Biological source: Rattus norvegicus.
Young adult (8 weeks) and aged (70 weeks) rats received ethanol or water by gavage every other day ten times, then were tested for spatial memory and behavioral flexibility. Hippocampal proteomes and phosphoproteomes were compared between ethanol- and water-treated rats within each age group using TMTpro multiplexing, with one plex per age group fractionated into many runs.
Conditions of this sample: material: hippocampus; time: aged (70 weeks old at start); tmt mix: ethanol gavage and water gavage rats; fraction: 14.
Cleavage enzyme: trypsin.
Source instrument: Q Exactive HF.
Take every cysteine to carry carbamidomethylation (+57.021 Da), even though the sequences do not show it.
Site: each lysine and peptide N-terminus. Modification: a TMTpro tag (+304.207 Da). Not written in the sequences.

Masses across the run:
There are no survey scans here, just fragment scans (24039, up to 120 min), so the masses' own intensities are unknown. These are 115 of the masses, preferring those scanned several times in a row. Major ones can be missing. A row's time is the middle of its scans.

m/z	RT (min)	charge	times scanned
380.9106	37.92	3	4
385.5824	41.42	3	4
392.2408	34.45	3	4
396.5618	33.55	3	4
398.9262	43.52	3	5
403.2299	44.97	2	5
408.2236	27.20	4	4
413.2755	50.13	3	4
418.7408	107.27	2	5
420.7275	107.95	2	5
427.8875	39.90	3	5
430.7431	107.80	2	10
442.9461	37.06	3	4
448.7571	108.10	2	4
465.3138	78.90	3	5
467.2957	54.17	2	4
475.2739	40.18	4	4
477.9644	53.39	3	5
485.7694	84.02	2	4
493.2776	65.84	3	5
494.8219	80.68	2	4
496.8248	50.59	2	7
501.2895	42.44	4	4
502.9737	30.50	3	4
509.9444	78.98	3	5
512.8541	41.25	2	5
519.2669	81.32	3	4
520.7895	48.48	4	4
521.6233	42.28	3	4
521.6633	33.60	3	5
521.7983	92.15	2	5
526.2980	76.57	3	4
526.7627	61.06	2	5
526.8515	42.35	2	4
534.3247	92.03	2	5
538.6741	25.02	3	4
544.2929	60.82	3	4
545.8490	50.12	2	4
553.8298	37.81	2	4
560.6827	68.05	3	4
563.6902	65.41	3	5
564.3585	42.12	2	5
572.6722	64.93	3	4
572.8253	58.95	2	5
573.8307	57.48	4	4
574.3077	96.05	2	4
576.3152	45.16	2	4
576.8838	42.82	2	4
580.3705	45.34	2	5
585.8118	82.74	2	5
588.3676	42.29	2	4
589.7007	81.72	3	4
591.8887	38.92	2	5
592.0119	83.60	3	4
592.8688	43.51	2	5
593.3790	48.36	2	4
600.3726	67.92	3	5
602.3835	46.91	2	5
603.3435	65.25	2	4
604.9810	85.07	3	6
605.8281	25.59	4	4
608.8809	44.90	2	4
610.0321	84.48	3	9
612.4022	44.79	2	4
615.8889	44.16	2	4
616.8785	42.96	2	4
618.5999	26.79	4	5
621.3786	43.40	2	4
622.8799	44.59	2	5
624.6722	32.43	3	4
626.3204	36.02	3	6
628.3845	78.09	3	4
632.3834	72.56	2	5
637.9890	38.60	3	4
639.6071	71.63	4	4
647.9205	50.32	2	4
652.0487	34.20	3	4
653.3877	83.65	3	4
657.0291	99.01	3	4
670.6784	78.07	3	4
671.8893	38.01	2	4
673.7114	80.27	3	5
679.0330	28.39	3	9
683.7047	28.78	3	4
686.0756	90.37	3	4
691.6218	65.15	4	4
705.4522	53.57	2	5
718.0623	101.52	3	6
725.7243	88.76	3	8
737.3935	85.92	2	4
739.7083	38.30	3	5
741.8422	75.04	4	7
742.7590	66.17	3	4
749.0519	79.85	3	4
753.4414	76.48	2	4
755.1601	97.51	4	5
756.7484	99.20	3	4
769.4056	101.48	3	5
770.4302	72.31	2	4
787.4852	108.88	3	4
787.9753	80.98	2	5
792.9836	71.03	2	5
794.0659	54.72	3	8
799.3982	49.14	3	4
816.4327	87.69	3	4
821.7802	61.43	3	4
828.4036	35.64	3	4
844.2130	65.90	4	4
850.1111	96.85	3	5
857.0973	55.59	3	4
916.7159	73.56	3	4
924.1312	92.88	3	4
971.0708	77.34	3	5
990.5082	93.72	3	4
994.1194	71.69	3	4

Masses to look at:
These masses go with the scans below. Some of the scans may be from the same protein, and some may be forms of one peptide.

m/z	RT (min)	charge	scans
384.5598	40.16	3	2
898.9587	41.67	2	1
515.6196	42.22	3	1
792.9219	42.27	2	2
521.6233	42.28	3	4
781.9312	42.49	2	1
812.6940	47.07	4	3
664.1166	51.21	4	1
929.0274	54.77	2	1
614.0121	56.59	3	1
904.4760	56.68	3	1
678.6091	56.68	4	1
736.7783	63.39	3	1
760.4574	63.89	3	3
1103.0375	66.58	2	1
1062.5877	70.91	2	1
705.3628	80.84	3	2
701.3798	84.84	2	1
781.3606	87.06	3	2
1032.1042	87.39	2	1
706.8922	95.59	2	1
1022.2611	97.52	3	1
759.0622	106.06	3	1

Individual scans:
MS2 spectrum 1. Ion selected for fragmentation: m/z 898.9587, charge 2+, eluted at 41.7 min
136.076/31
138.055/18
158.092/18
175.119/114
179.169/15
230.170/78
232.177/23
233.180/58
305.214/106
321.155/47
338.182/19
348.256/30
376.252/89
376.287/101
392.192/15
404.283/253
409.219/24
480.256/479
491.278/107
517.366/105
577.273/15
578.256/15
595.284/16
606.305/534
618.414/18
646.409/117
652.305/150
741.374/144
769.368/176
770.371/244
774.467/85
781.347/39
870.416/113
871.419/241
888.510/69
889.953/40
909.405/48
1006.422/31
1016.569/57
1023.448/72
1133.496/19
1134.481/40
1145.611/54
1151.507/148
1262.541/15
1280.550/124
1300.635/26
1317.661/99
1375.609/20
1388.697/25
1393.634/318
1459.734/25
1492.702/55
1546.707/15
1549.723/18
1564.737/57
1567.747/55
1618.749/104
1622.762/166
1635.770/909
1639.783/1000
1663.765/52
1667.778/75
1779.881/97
Candidate: VLEQNQEGDAAYR
Probability correct: 0.99
Source protein: Methylglutaconyl-CoA hydratase, mitochondrial (Auh, F1LU71)
Marked peaks: y1 (175.119), y2 (338.182), y3 (409.219), y4 (480.256), y5 (595.284), y6 (652.305), y7 (781.347), y8 (909.405), y9 (1023.448), y10 (1151.507), y11 (1280.550), y12 (1393.634), b1 (404.283), b2 (517.366), b3 (646.409), b4 (774.467), b5 (888.510), b6 (1016.569), b7 (1145.611), b9 (1317.661), b10 (1388.697), b11 (1459.734), y1-NH3 (158.092), y2-NH3 (321.155), y3-NH3 (392.192), y5-H2O (577.273), y5-NH3 (578.256), y9-NH3 (1006.422), y10-H2O (1133.496), y10-NH3 (1134.481), y11-H2O (1262.541), b9-NH3 (1300.635), a1 (376.287), a3 (618.414), prec-H2O²⁺ (889.953), immonium Y (136.076), tag ion (305.214)

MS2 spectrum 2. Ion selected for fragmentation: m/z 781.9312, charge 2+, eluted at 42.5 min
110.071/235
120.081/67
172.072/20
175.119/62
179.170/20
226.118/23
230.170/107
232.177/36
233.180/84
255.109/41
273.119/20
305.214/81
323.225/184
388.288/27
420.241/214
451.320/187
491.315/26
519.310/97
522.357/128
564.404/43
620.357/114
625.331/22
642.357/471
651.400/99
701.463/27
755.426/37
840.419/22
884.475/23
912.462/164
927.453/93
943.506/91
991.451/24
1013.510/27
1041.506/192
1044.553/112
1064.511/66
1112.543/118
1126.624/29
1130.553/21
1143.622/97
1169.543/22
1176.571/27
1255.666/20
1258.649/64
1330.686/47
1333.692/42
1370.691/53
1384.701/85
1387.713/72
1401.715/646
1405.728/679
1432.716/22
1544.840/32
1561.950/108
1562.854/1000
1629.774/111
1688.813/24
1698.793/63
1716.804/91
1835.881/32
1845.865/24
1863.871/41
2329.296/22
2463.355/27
Candidate: DVTYEEAK
Probability correct: 0.99
Source protein: Ras-related protein Rab-14 (Rab14, P61107)
Marked peaks: y1 (451.320), y2 (522.357), y3 (651.400), y5 (943.506), y6 (1044.553), y7 (1143.622), b1 (420.241), b2 (519.310), b3 (620.357), b5 (912.462), b6 (1041.506), b7 (1112.543), a2 (491.315), a6 (1013.510), prec (1562.854), tag ion (305.214)

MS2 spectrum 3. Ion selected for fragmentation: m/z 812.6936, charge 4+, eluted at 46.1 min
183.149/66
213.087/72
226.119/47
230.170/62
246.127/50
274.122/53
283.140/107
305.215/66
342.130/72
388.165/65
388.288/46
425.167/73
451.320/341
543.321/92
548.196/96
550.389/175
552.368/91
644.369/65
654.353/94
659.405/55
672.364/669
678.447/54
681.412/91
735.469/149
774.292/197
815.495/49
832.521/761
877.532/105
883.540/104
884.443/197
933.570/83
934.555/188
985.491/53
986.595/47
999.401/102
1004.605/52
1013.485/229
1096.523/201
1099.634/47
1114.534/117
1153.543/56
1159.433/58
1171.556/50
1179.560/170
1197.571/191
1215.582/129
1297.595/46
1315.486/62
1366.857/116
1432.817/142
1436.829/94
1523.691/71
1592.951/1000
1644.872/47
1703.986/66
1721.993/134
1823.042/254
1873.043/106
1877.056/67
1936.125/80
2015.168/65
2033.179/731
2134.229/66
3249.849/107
Candidate: HTEPN[+0.9840]ETTPLTEPEKGPVETK
Probability correct: 0.98
Source protein: Neural cell adhesion molecule 1 (Ncam1, P13596)
Marked peaks: y1 (451.320), y2 (552.368), y3 (681.412), y5 (877.532), y6 (934.555), y7 (1366.857), y9 (1592.951), y10 (1721.993), y11 (1823.042), y12 (1936.125), y13 (2033.179), y14 (2134.229), b2 (543.321), b3 (672.364), b5 (884.443), b6 (1013.485), b7 (1114.534), b8 (1215.582), y10-H2O (1703.986), y13-H2O (2015.168), b3-H2O (654.353), b7-H2O (1096.523), b8-H2O (1197.571), a3 (644.369), a6 (985.491), internal PN[+0.9840] (213.087), internal EPN[+0.9840] (342.130), internal PEK (659.405), tag ion (305.215)

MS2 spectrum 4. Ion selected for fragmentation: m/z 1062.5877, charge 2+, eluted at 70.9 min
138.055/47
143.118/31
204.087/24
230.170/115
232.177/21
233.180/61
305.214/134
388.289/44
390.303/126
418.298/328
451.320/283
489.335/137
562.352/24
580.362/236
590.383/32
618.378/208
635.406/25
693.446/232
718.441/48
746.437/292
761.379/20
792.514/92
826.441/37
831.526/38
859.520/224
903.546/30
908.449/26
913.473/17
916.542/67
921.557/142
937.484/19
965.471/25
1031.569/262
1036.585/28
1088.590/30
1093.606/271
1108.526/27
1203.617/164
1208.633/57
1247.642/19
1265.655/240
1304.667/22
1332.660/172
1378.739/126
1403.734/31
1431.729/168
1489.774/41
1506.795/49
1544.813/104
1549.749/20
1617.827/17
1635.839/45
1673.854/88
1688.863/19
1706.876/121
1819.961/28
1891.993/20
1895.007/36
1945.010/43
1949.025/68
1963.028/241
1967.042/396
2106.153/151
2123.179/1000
Candidate: IAEQLGDGDEVIEK
Probability correct: 0.99
Source protein: Phosphomannomutase (Pmm1, A6HT35)
Marked peaks: y1 (451.320), y2 (580.362), y3 (693.446), y4 (792.514), y5 (921.557), y6 (1036.585), y7 (1093.606), y8 (1208.633), y9 (1265.655), y10 (1378.739), y11 (1506.795), y12 (1635.839), y13 (1706.876), b1 (418.298), b2 (489.335), b3 (618.378), b4 (746.437), b5 (859.520), b6 (916.542), b7 (1031.569), b8 (1088.590), b9 (1203.617), b10 (1332.660), b11 (1431.729), b12 (1544.813), b13 (1673.854), y2-H2O (562.352), y5-H2O (903.546), y9-H2O (1247.642), y11-NH3 (1489.774), y12-H2O (1617.827), y13-H2O (1688.863), a1 (390.303), a3 (590.383), a4 (718.441), a5 (831.526), a10 (1304.667), a11 (1403.734), tag ion (305.214)

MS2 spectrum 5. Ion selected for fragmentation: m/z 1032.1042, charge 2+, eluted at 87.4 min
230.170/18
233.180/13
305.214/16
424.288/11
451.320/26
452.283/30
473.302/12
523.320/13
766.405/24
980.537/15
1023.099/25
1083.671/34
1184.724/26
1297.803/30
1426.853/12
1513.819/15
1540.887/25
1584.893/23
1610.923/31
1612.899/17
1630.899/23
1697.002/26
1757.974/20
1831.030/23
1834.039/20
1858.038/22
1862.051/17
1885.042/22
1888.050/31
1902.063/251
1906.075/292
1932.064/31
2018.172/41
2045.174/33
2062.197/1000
Candidate: no confident match

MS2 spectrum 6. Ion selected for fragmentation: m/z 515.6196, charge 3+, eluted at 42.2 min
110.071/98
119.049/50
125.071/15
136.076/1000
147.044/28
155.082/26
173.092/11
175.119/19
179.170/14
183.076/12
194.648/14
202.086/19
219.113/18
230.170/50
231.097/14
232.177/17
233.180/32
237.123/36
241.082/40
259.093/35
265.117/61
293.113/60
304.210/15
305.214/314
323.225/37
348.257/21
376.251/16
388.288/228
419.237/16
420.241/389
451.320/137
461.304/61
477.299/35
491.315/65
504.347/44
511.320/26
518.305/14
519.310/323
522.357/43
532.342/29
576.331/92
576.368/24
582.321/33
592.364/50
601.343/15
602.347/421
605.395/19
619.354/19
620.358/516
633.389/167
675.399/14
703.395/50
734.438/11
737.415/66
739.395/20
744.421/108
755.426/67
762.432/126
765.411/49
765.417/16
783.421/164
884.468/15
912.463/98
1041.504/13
Relative to scan 2, the neutral mass is about 18.01 Da lighter. Shared peaks include scan 2's b1, b2, b3, b5, y1 and y2. Moved by the same mass: scan 2's y3 to 633.389.
Candidate: DVTYEE[-18.0106]AK
Probability correct: 0.85
Source protein: Ras-related protein Rab-14 (Rab14, P61107)
Marked peaks: y1 (451.320), y2 (522.357), y3 (633.389), y4 (762.432), b1 (420.241), b2 (519.310), b3 (620.358), b4 (783.421), b5 (912.463), y2-H2O (504.347), y4-H2O (744.421), b3-H2O (602.347), b4-H2O (765.411), a2 (491.315), a3 (592.364), a4 (755.426), a5 (884.468), internal E[-18.0106]A-CO (155.082), internal E[-18.0106]A (183.076), internal TY-CO (237.123), internal EE[-18.0106] (241.082), internal TY (265.117), internal YE (293.113), immonium Y (136.076), tag ion (305.214)

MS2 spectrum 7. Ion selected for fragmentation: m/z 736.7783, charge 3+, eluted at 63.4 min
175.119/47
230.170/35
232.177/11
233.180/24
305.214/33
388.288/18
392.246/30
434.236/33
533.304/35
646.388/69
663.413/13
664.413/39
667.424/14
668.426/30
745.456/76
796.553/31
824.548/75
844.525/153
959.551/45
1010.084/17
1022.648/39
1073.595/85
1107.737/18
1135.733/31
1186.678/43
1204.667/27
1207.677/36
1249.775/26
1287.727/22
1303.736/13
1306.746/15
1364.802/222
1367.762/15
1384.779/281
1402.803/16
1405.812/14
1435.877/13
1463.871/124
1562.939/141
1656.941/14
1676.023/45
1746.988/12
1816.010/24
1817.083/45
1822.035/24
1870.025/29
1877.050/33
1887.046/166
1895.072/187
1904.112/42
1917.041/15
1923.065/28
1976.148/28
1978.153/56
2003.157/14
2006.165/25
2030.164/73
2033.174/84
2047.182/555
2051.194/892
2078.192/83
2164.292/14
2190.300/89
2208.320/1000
Candidate: SKPTLNDVVIVSATR
Probability correct: 0.99
Source protein: Acetyl-CoA acetyltransferase, mitochondrial (Acat1, P17764)
Marked peaks: y1 (175.119), y4 (434.236), y5 (533.304), y6 (646.388), y7 (745.456), y8 (844.525), y9 (959.551), y10 (1073.595), y11 (1186.678), y12 (1287.727), y13 (1384.779), y14 (1817.083), b1 (392.246), b2 (824.548), b4 (1022.648), b5 (1135.733), b6 (1249.775), b7 (1364.802), b8 (1463.871), b9 (1562.939), b10 (1676.023), y13-NH3 (1367.762), a2 (796.553), a5 (1107.737), a8 (1435.877), prec (2208.320), tag ion (305.214)

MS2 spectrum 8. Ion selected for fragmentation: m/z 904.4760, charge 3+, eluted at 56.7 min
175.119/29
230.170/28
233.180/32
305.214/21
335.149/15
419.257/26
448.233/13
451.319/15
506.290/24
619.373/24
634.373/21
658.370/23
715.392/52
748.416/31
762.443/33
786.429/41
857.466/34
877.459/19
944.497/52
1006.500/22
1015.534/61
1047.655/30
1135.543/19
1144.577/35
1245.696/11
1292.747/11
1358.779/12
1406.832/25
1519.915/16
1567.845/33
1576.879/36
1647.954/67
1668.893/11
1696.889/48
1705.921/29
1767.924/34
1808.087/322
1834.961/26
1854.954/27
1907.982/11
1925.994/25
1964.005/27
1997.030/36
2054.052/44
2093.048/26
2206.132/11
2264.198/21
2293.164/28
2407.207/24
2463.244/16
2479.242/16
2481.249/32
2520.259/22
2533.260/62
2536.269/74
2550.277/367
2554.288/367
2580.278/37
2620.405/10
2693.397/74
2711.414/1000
Candidate: NSIEEEEKEASAAGPIICR
Probability correct: 0.99
Source protein: Proton myo-inositol cotransporter (Slc2a13, Q921A2)
Marked peaks: y1 (175.119), y2 (335.149), y3 (448.233), y5 (658.370), y6 (715.392), y7 (786.429), y8 (857.466), y9 (944.497), y10 (1015.534), y11 (1144.577), y12 (1576.879), y13 (1705.921), y14 (1834.961), y15 (1964.005), y16 (2093.048), y17 (2206.132), y18 (2293.164), b1 (419.257), b2 (506.290), b3 (619.373), b4 (748.416), b5 (877.459), b6 (1006.500), b7 (1135.543), b8 (1567.845), b9 (1696.889), b10 (1767.924), b11 (1854.954), b12 (1925.994), b13 (1997.030), b14 (2054.052), b16 (2264.198), b12-H2O (1907.982), b18-NH3 (2520.259), a9 (1668.893), prec (2711.414), tag ion (305.214)

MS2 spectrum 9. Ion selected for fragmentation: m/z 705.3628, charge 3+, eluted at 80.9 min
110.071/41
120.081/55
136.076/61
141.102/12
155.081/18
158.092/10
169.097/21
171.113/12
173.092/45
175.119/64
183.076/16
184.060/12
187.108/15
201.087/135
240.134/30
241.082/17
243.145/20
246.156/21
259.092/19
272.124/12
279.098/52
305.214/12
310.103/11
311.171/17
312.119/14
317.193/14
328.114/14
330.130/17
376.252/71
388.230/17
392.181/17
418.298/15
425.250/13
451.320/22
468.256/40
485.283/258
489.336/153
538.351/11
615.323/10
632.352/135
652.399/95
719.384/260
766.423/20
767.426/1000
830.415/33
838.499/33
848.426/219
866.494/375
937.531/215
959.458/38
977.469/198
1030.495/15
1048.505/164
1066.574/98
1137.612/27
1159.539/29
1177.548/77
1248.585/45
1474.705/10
Candidate: ALYDVAEAEESFPAAAR
Probability correct: 0.99
Source protein: Metabotropic glutamate receptor 5 (Grm5, P31424)
Marked peaks: y1 (175.119), y2 (246.156), y3 (317.193), y4 (388.230), y5 (485.283), y5²⁺ (243.145), y6 (632.352), y7 (719.384), y8 (848.426), y9 (977.469), y10 (1048.505), y11 (1177.548), y12 (1248.585), b1 (376.252), b2 (489.336), b3 (652.399), b4 (767.426), b5 (866.494), b6 (937.531), b7 (1066.574), b8 (1137.612), y1-NH3 (158.092), y5-NH3 (468.256), y6-NH3 (615.323), y8-H2O (830.415), y9-H2O (959.458), y10-H2O (1030.495), y11-H2O (1159.539), a5 (838.499), internal PA-CO (141.102), internal PA (169.097), internal VA (171.113), internal AE-CO (173.092), internal AE-H2O (183.076), internal AE (201.087), internal PAA (240.134), internal EE-H2O (241.082), internal EE (259.092), internal AEA (272.124), internal YD (279.098), internal PAAA (311.171), internal EAE-H2O (312.119), internal EAE (330.130), internal LYD (392.181), immonium F (120.081), immonium Y (136.076), tag ion (305.214)

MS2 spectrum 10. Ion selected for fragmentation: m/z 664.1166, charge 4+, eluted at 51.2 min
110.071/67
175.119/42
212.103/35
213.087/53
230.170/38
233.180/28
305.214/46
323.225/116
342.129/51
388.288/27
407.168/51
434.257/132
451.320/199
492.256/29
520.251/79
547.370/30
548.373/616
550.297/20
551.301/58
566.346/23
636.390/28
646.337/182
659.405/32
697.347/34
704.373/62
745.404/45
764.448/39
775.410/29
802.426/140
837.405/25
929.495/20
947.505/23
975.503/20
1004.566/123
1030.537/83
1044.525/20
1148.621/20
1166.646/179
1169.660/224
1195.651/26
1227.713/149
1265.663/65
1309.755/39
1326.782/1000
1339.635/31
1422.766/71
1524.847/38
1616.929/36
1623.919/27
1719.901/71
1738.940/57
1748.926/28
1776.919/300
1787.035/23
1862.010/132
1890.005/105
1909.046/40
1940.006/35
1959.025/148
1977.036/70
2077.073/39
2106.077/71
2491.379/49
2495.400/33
Candidate: EPDVGLDVHRPAEGLSEPK
Probability correct: 0.99
Source protein: Potassium channel tetramerization domain containing 3 (Kctd3, D3ZNX0)
Marked peaks: y1 (451.320), y2 (548.373), y4 (764.448), y11 (1524.847), y12 (1623.919), y13 (1738.940), y15 (1909.046), y16²⁺ (1004.566), b1 (434.257), b3 (646.337), b4 (745.404), b5 (802.426), b7 (1030.537), b10 (1422.766), b13 (1719.901), b14 (1776.919), b15 (1890.005), b16 (1977.036), b17 (2106.077), y3-H2O (659.405), b16-H2O (1959.025), a14 (1748.926), a15 (1862.010), internal PD (213.087), immonium H (110.071), tag ion (305.214)

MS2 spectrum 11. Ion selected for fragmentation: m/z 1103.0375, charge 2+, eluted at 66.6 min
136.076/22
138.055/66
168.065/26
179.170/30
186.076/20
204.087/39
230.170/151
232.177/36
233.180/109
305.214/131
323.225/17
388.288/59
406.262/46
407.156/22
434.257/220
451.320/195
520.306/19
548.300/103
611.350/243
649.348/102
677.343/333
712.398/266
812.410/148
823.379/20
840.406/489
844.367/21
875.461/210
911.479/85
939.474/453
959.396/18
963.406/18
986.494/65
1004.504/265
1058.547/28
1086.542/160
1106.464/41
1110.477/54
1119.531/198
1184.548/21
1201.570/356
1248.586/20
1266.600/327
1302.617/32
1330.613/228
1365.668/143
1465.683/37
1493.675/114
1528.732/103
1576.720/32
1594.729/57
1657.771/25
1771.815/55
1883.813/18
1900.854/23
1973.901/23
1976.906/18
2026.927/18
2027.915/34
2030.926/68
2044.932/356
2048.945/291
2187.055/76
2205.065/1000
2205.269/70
Candidate: ENEYVFDEYTCK
Probability correct: 0.99
Source protein: Metabotropic glutamate receptor 5 (Grm5, P31424)
Marked peaks: y1 (451.320), y2 (611.350), y3 (712.398), y4 (875.461), y5 (1004.504), y6 (1119.531), y7 (1266.600), y8 (1365.668), y9 (1528.732), y10 (1657.771), y11 (1771.815), b1 (434.257), b2 (548.300), b3 (677.343), b4 (840.406), b5 (939.474), b6 (1086.542), b7 (1201.570), b8 (1330.613), b9 (1493.675), b10 (1594.729), y5-H2O (986.494), y7-H2O (1248.586), b4-NH3 (823.379), b7-NH3 (1184.548), b10-H2O (1576.720), a1 (406.262), a2 (520.306), a3 (649.348), a4 (812.410), a5 (911.479), a6 (1058.547), a8 (1302.617), a9 (1465.683), prec (2205.065), internal NEY (407.156), immonium Y (136.076), tag ion (305.214)

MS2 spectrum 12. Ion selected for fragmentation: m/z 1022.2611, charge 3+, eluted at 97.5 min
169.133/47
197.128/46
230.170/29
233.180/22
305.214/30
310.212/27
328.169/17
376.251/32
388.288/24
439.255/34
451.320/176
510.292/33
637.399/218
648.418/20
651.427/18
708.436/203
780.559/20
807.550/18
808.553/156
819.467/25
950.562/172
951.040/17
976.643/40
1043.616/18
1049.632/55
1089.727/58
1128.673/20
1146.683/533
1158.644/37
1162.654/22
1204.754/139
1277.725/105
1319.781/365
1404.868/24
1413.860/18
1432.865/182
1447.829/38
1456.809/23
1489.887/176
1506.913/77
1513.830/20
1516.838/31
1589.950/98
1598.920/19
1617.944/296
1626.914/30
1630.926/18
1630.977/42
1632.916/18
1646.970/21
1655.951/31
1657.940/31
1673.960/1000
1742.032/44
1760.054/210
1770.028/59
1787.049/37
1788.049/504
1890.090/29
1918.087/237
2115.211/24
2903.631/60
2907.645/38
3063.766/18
Candidate: AKPALDDLGQGLMPVLEAWK
Probability correct: 0.99
Source protein: Apolipoprotein A-I (Apoa1, P04639)
Marked peaks: y1 (451.320), y2 (637.399), y3 (708.436), y5 (950.562), y6 (1049.632), y7 (1146.683), y8 (1277.725), y10 (1447.829), y12 (1632.916), b1 (376.251), b2 (808.553), b4 (976.643), b5 (1089.727), b6 (1204.754), b7 (1319.781), b8 (1432.865), b9 (1489.887), b10 (1617.944), b12 (1788.049), b15 (2115.211), y4-H2O (819.467), y7-H2O (1128.673), b11-NH3 (1657.940), b12-H2O (1770.028), b13-H2O²⁺ (951.040), a2 (780.559), a8 (1404.868), a10 (1589.950), a12 (1760.054), internal PV-CO (169.133), internal PV (197.128), internal PVL (310.212), internal MPV (328.169), internal PVLE (439.255), internal PVLEA (510.292), tag ion (305.214)

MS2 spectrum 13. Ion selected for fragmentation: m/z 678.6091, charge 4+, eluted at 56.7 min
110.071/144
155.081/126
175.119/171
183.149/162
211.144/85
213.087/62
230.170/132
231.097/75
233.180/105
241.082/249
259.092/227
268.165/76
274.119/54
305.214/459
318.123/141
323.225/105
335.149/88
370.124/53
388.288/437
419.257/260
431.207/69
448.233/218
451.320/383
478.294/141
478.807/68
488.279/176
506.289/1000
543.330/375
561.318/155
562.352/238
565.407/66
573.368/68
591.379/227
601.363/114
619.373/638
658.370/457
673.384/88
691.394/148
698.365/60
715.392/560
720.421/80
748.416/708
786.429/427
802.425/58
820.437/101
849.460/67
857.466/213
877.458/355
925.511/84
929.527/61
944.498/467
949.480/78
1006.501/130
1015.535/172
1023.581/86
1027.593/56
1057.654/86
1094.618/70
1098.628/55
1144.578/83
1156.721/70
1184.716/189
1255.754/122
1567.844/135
Same neutral mass as scan 8, in a different charge state and at about the same time. The peaks in common include scan 8's y3, y5, y6, y7, y8, y9, y10 and y11.
Candidate: NSIEEEEKEASAAGPIICR
Probability correct: 0.99
Source protein: Proton myo-inositol cotransporter (Slc2a13, Q921A2)
Marked peaks: y1 (175.119), y2 (335.149), y3 (448.233), y4 (561.318), y5 (658.370), y6 (715.392), y7 (786.429), y8 (857.466), y9 (944.498), y10 (1015.535), y11 (1144.578), b1 (419.257), b2 (506.289), b3 (619.373), b4 (748.416), b5 (877.458), b6 (1006.501), b8 (1567.844), y2-NH3 (318.123), y3-NH3 (431.207), b2-H2O (488.279), b3-H2O (601.363), a2 (478.294), a3 (591.379), a4 (720.421), a5 (849.460), internal GP (155.081), internal PI-CO (183.149), internal PI (211.144), internal EE-CO (231.097), internal EE-H2O (241.082), internal EE (259.092), internal GPI (268.165), internal EK (562.352), internal EEK-H2O (673.384), internal EEK (691.394), internal EEEK (820.437), tag ion (305.214)

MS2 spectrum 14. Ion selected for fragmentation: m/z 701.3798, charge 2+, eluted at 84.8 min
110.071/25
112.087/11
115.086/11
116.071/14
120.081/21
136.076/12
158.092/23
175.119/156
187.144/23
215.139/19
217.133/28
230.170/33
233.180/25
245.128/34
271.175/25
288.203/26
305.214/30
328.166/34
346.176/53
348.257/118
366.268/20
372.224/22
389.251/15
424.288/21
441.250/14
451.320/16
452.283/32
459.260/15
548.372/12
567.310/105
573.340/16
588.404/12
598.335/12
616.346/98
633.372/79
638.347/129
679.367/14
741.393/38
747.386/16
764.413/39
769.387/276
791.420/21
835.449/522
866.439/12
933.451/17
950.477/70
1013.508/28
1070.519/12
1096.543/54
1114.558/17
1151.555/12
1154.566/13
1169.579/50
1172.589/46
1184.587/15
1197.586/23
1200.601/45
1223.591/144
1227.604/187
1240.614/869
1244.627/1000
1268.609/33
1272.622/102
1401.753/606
Candidate: FDAMPFTLR
Probability correct: 0.99
Source protein: Proliferation-associated protein 2G4 (Pa2g4, Q6AYD3)
Marked peaks: y1 (175.119), y2 (288.203), y3 (389.251), y5 (633.372), y6 (764.413), y7 (835.449), y8 (950.477), b1 (452.283), b2 (567.310), b3 (638.347), b4 (769.387), b5 (866.439), b6 (1013.508), b7 (1114.558), y1-NH3 (158.092), y2-NH3 (271.175), y3-NH3 (372.224), y5-NH3 (616.346), y6-NH3 (747.386), y8-NH3 (933.451), b7-H2O (1096.543), a1 (424.288), a4 (741.393), prec (1401.753), internal PFT-H2O (328.166), internal PFT (346.176), internal PFTL (459.260), immonium R-NH3 (112.087), immonium F (120.081), tag ion (305.214)

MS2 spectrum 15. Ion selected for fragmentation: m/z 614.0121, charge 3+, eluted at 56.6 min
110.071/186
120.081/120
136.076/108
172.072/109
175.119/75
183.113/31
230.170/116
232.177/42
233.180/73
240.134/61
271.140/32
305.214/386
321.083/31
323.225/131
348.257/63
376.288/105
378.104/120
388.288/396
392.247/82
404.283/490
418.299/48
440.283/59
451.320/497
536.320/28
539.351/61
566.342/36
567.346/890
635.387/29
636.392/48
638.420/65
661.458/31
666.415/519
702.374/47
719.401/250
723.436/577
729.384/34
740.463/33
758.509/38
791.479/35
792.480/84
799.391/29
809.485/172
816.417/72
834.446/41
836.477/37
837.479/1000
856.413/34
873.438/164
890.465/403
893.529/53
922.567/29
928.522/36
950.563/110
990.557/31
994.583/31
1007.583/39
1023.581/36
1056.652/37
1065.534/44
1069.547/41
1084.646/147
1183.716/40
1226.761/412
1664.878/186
Candidate: VYVGNLGNN[-17.0265]GNK
Probability correct: 0.40
Other candidates: VYVGNLGNNGN[-17.0265]K (confidence 0.35)
The site of the modification is ambiguous.
Source protein: Serine/arginine-rich splicing factor 3 (Srsf3, Q0ZFS8), if the peptide is right
Marked peaks, assuming the first: y1 (451.320), y4 (719.401), y6 (890.465), b1 (404.283), b2 (567.346), b3 (666.415), b4 (723.436), b5 (837.479), b6 (950.563), b7 (1007.583), y4-NH3 (702.374), y5-NH3 (816.417), y6-NH3 (873.438), b7-NH3 (990.557), a1 (376.288), a2 (539.351), a3 (638.420), a5 (809.485), a6 (922.567), internal GN (172.072), internal VGN (271.140), immonium Y (136.076), tag ion (305.214)

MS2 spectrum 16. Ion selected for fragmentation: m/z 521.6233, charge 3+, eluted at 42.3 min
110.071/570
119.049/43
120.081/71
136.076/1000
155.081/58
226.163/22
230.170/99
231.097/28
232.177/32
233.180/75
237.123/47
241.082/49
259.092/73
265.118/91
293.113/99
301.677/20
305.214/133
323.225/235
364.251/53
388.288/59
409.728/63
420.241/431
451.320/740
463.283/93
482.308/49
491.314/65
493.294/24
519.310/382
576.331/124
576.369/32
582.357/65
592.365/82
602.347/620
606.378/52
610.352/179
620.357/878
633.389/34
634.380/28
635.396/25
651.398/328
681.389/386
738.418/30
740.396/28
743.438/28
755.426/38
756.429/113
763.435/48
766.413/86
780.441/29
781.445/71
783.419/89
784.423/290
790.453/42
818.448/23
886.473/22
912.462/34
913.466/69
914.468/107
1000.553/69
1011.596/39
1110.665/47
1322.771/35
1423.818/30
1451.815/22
Same neutral mass as scan 2, in a different charge state and at about the same time. Recurring here: that scan's b1, b2, b3, b5, y1 and y3.
Candidate: DVTYEEAK
Probability correct: 0.99
Source protein: Ras-related protein Rab-14 (Rab14, P61107)
Marked peaks: y1 (451.320), y1²⁺ (226.163), y3 (651.398), y4 (780.441), b1 (420.241), b2 (519.310), b3 (620.357), b4 (783.419), b5 (912.462), y3-H2O (633.389), b3-H2O (602.347), a2 (491.314), a3 (592.365), a4 (755.426), internal EE-CO (231.097), internal TY-CO (237.123), internal EE-H2O (241.082), internal EE (259.092), internal TY (265.118), internal YE (293.113), immonium Y (136.076), tag ion (305.214)

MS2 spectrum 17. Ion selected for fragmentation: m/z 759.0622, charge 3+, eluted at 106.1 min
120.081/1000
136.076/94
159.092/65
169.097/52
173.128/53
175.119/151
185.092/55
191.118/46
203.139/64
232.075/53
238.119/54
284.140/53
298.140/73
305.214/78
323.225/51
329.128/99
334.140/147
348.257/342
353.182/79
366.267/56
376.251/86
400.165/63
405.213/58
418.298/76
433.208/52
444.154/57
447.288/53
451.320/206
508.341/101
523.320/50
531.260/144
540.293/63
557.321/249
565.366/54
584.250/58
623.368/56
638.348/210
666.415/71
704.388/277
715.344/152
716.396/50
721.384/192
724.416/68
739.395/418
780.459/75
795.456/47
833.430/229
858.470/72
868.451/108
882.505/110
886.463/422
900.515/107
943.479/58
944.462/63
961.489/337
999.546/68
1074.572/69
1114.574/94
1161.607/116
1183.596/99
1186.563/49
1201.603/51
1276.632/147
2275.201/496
Candidate: AFDTFLDSLQEFPWVR
Probability correct: 0.99
Source protein: CASP2 and RIPK1 domain containing adaptor with death domain (Cradd, A0ABK0LEC5)
Marked peaks: y1 (175.119), y4 (557.321), y5 (704.388), y6 (833.430), y7 (961.489), y8 (1074.572), y9 (1161.607), y10 (1276.632), b1 (376.251), b2 (523.320), b3 (638.348), b4 (739.395), b5 (886.463), b6 (999.546), b7 (1114.574), b8 (1201.603), y4-NH3 (540.293), y7-H2O (943.479), y7-NH3 (944.462), b4-H2O (721.384), b5-H2O (868.451), b8-H2O (1183.596), a1 (348.257), a5 (858.470), internal PW (284.140), immonium F (120.081), immonium W (159.092), tag ion (305.214)

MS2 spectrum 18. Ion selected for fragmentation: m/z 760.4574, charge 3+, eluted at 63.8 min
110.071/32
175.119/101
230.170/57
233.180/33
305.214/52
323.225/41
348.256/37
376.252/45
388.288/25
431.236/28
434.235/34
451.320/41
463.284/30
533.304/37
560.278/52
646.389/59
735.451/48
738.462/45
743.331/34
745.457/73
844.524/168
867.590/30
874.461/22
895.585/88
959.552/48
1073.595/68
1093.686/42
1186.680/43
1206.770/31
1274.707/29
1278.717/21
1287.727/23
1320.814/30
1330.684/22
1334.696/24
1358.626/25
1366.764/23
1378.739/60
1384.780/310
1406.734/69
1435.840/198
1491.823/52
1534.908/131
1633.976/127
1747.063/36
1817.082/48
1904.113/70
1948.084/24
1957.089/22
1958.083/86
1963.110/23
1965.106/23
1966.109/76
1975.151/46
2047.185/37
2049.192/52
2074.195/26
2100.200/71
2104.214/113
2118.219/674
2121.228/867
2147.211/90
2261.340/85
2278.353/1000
Against scan 7, the neutral mass is about 71.04 Da heavier. Shared peaks include scan 7's y7, y8, y9, y10, y11, y12, y13 and y14. Shifted by that mass: scan 7's b1 to 463.284 (b2 here), b2 to 895.585 (b3 here), b4 to 1093.686 (b5 here), b5 to 1206.770 (b6 here), b6 to 1320.814 (b7 here).
Candidate: ASKPTLNDVVIVSATR
Probability correct: 0.99
Source protein: Acetyl-CoA acetyltransferase, mitochondrial (Acat1, P17764)
Marked peaks: y1 (175.119), y4 (434.235), y5 (533.304), y6 (646.389), y7 (745.457), y8 (844.524), y9 (959.552), y10 (1073.595), y11 (1186.680), y12 (1287.727), y13 (1384.780), y14 (1817.082), y15 (1904.113), b1 (376.252), b2 (463.284), b3 (895.585), b5 (1093.686), b6 (1206.770), b7 (1320.814), b8 (1435.840), b9 (1534.908), b10 (1633.976), b11 (1747.063), y13-H2O (1366.764), a1 (348.256), a3 (867.590), tag ion (305.214)

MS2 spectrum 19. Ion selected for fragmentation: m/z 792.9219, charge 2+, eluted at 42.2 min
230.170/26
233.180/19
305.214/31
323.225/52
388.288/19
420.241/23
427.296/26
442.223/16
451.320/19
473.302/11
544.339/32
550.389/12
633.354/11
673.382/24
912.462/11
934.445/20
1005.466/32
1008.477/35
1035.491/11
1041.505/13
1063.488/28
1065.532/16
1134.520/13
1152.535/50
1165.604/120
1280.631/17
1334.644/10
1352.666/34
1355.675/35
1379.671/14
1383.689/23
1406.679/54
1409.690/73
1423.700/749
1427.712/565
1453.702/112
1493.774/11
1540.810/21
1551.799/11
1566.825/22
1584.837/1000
Candidate: DVTYEEAK + a sodium ion in place of a proton (+21.982 Da) (site open)
Probability correct: 0.35
Source protein: Ras-related protein Rab-14 (Rab14, P61107), if the peptide is right
Marked peaks: y1 (451.320), y3 (673.382), y7 (1165.604), b1 (420.241), b5 (912.462), b6 (1063.488), b7 (1134.520), a6 (1035.491), prec (1584.837), tag ion (305.214)

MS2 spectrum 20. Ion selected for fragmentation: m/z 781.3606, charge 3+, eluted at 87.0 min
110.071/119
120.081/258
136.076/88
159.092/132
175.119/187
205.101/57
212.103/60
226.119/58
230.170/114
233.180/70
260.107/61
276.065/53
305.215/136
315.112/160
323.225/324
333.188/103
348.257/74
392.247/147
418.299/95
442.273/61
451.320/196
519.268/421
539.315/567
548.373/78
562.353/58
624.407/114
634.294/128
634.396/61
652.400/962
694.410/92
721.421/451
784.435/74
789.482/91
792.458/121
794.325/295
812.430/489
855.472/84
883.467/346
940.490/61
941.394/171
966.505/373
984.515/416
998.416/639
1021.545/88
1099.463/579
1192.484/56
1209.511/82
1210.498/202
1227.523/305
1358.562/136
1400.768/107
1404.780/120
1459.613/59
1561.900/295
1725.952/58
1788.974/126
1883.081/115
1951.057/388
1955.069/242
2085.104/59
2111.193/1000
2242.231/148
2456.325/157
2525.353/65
Candidate: SFICATMQTGFCDWSAR
Probability correct: 0.99
Source protein: Regulatory associated protein of MTOR, complex 1 (Rptor, D3ZDU2)
Marked peaks: y1 (175.119), y3 (333.188), y4 (519.268), y5 (634.294), y6 (794.325), y7 (941.394), y8 (998.416), y9 (1099.463), y10 (1227.523), y11 (1358.562), y12 (1459.613), b1 (392.247), b2 (539.315), b3 (652.400), b4 (812.430), b5 (883.467), b6 (984.515), y10-H2O (1209.511), y10-NH3 (1210.498), b6-H2O (966.505), a3 (624.407), a4 (784.435), a5 (855.472), internal MQ (260.107), internal CD (276.065), immonium F (120.081), immonium W (159.092), tag ion (305.215)

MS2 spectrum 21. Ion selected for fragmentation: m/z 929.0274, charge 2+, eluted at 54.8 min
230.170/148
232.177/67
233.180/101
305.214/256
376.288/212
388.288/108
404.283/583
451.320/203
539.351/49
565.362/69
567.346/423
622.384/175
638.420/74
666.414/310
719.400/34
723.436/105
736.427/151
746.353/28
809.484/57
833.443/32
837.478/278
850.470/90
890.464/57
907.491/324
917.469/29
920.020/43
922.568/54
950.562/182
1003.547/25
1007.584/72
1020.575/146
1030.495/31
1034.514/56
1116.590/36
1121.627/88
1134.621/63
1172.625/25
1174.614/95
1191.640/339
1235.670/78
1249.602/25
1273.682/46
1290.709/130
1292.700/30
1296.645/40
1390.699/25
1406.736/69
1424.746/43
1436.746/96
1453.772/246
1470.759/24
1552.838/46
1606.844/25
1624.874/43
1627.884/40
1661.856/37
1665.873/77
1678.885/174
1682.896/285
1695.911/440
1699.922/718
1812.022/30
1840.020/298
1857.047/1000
Candidate: VYVGNLGNNGNK
Probability correct: 0.99
Source protein: Serine/arginine-rich splicing factor 3 (Srsf3, Q0ZFS8)
Marked peaks: y1 (451.320), y2 (565.362), y3 (622.384), y4 (736.427), y5 (850.470), y6 (907.491), y7 (1020.575), y8 (1134.621), y9 (1191.640), y10 (1290.709), y11 (1453.772), b1 (404.283), b2 (567.346), b3 (666.414), b4 (723.436), b5 (837.478), b6 (950.562), b7 (1007.584), b8 (1121.627), b9 (1235.670), b10 (1292.700), b11 (1406.736), y4-NH3 (719.400), y5-NH3 (833.443), y6-NH3 (890.464), y7-NH3 (1003.547), y9-NH3 (1174.614), y10-NH3 (1273.682), y11-NH3 (1436.746), a1 (376.288), a2 (539.351), a3 (638.420), a5 (809.484), a6 (922.568), prec-H2O²⁺ (920.020), prec (1857.047), tag ion (305.214)

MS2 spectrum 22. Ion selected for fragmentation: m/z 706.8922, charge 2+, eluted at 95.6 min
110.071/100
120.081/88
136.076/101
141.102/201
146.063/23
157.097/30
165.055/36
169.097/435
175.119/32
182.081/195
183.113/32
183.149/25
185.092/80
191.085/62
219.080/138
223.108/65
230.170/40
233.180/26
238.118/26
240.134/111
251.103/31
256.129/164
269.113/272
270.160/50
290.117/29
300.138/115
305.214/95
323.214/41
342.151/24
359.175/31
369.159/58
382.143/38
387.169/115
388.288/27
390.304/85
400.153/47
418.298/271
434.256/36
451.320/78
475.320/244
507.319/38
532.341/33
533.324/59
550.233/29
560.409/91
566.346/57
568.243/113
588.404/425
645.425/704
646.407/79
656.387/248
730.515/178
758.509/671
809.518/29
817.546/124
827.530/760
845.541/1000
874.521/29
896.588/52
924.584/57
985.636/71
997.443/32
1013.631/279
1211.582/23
Candidate: IGIGLSPAMSY
Probability correct: 0.99
Source protein: Metabotropic glutamate receptor 5 (Grm5, P31424)
Marked peaks: y1 (182.081), y2 (269.113), y3 (400.153), y5 (568.243), b1 (418.298), b2 (475.320), b3 (588.404), b4 (645.425), b5 (758.509), b6 (845.541), b8 (1013.631), y2-H2O (251.103), y3-H2O (382.143), y5-H2O (550.233), b6-H2O (827.530), b7-H2O (924.584), a1 (390.304), a3 (560.409), a5 (730.515), a6 (817.546), a8 (985.636), internal PA-CO (141.102), internal SP-CO (157.097), internal PA (169.097), internal SP (185.092), internal MS-CO (191.085), internal MS (219.080), internal SPA-H2O (238.118), internal SPA (256.129), internal AMS (290.117), internal PAM (300.138), internal SPAM (387.169), immonium Y (136.076), tag ion (305.214)

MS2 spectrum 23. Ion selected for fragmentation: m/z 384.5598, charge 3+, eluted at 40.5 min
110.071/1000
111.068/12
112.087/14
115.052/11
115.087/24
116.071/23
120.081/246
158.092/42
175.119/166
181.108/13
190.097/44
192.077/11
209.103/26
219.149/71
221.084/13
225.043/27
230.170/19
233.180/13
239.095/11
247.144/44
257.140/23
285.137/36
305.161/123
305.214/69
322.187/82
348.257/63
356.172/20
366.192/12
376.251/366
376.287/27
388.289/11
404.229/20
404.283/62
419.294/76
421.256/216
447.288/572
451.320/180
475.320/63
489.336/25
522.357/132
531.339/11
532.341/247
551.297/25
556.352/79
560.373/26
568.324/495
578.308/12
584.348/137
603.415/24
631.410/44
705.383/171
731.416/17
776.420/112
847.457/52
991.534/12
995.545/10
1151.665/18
Candidate: AAHFVFR
Probability correct: 0.99
Source protein: Neural cell adhesion molecule 1 (Ncam1, P13596)
Marked peaks: y1 (175.119), y2 (322.187), y3 (421.256), y4 (568.324), y5 (705.383), y6 (776.420), b1 (376.251), b2 (447.288), b3 (584.348), b4 (731.416), y1-NH3 (158.092), y2-NH3 (305.161), y3-NH3 (404.229), y4-NH3 (551.297), a1 (348.257), a2 (419.294), a3 (556.352), prec (1151.665), internal AH-CO (181.108), internal AH (209.103), internal FV-CO (219.149), internal FV (247.144), internal HF-CO (257.140), internal HF (285.137), internal AHF (356.172), immonium H (110.071), immonium R-NH3 (112.087), immonium F (120.081), tag ion (305.214)

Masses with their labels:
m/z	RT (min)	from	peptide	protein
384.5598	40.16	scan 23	AAHFVFR	Ncam1
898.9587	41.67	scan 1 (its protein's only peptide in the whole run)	VLEQNQEGDAAYR	Auh (rests on one peptide)
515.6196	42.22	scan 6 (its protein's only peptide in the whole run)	DVTYEE[-18.0106]AK	Rab14 (rests on one peptide)
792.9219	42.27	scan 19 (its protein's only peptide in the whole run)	DVTYEEAK + a sodium ion in place of a proton (+21.982 Da) (site open) (only a guess)	Rab14, if the peptide is right (rests on one peptide)
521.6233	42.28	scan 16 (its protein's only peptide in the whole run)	DVTYEEAK	Rab14 (rests on one peptide)
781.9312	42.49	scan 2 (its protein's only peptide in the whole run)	DVTYEEAK	Rab14 (rests on one peptide)
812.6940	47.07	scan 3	HTEPN[+0.9840]ETTPLTEPEKGPVETK	Ncam1
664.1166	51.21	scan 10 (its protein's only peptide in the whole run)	EPDVGLDVHRPAEGLSEPK	Kctd3 (rests on one peptide)
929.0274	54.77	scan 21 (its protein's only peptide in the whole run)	VYVGNLGNNGNK	Srsf3 (rests on one peptide)
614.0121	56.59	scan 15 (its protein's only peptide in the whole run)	VYVGNLGNN[-17.0265]GNK (only a guess)	Srsf3, if the peptide is right (rests on one peptide)
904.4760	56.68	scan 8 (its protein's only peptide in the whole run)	NSIEEEEKEASAAGPIICR	Slc2a13 (rests on one peptide)
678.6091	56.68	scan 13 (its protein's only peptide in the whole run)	NSIEEEEKEASAAGPIICR	Slc2a13 (rests on one peptide)
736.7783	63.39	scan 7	SKPTLNDVVIVSATR	Acat1
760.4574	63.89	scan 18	ASKPTLNDVVIVSATR	Acat1
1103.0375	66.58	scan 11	ENEYVFDEYTCK	Grm5
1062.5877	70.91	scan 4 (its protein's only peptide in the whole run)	IAEQLGDGDEVIEK	Pmm1 (rests on one peptide)
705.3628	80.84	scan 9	ALYDVAEAEESFPAAAR	Grm5
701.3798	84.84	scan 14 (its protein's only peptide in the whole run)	FDAMPFTLR	Pa2g4 (rests on one peptide)
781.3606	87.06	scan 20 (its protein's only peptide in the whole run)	SFICATMQTGFCDWSAR	Rptor (rests on one peptide)
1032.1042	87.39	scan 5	unassigned	-
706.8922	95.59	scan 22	IGIGLSPAMSY	Grm5
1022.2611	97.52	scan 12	AKPALDDLGQGLMPVLEAWK	Apoa1
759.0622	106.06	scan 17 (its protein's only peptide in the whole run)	AFDTFLDSLQEFPWVR	Cradd (rests on one peptide)

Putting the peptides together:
- Scans 3 and 23: 2 peptides of Neural cell adhesion molecule 1 (Ncam1, P13596). These scans cover residues 695-701 and 806-826 of its 858 residues.
- Scans 7 and 18: 2 peptides of Acetyl-CoA acetyltransferase, mitochondrial (Acat1, P17764). These scans cover residues 31-46 of its 424 residues.
- Scans 9, 11 and 22: 3 peptides of Metabotropic glutamate receptor 5 (Grm5, P31424). These scans cover residues 538-549, 648-658 and 995-1011 of its 1203 residues.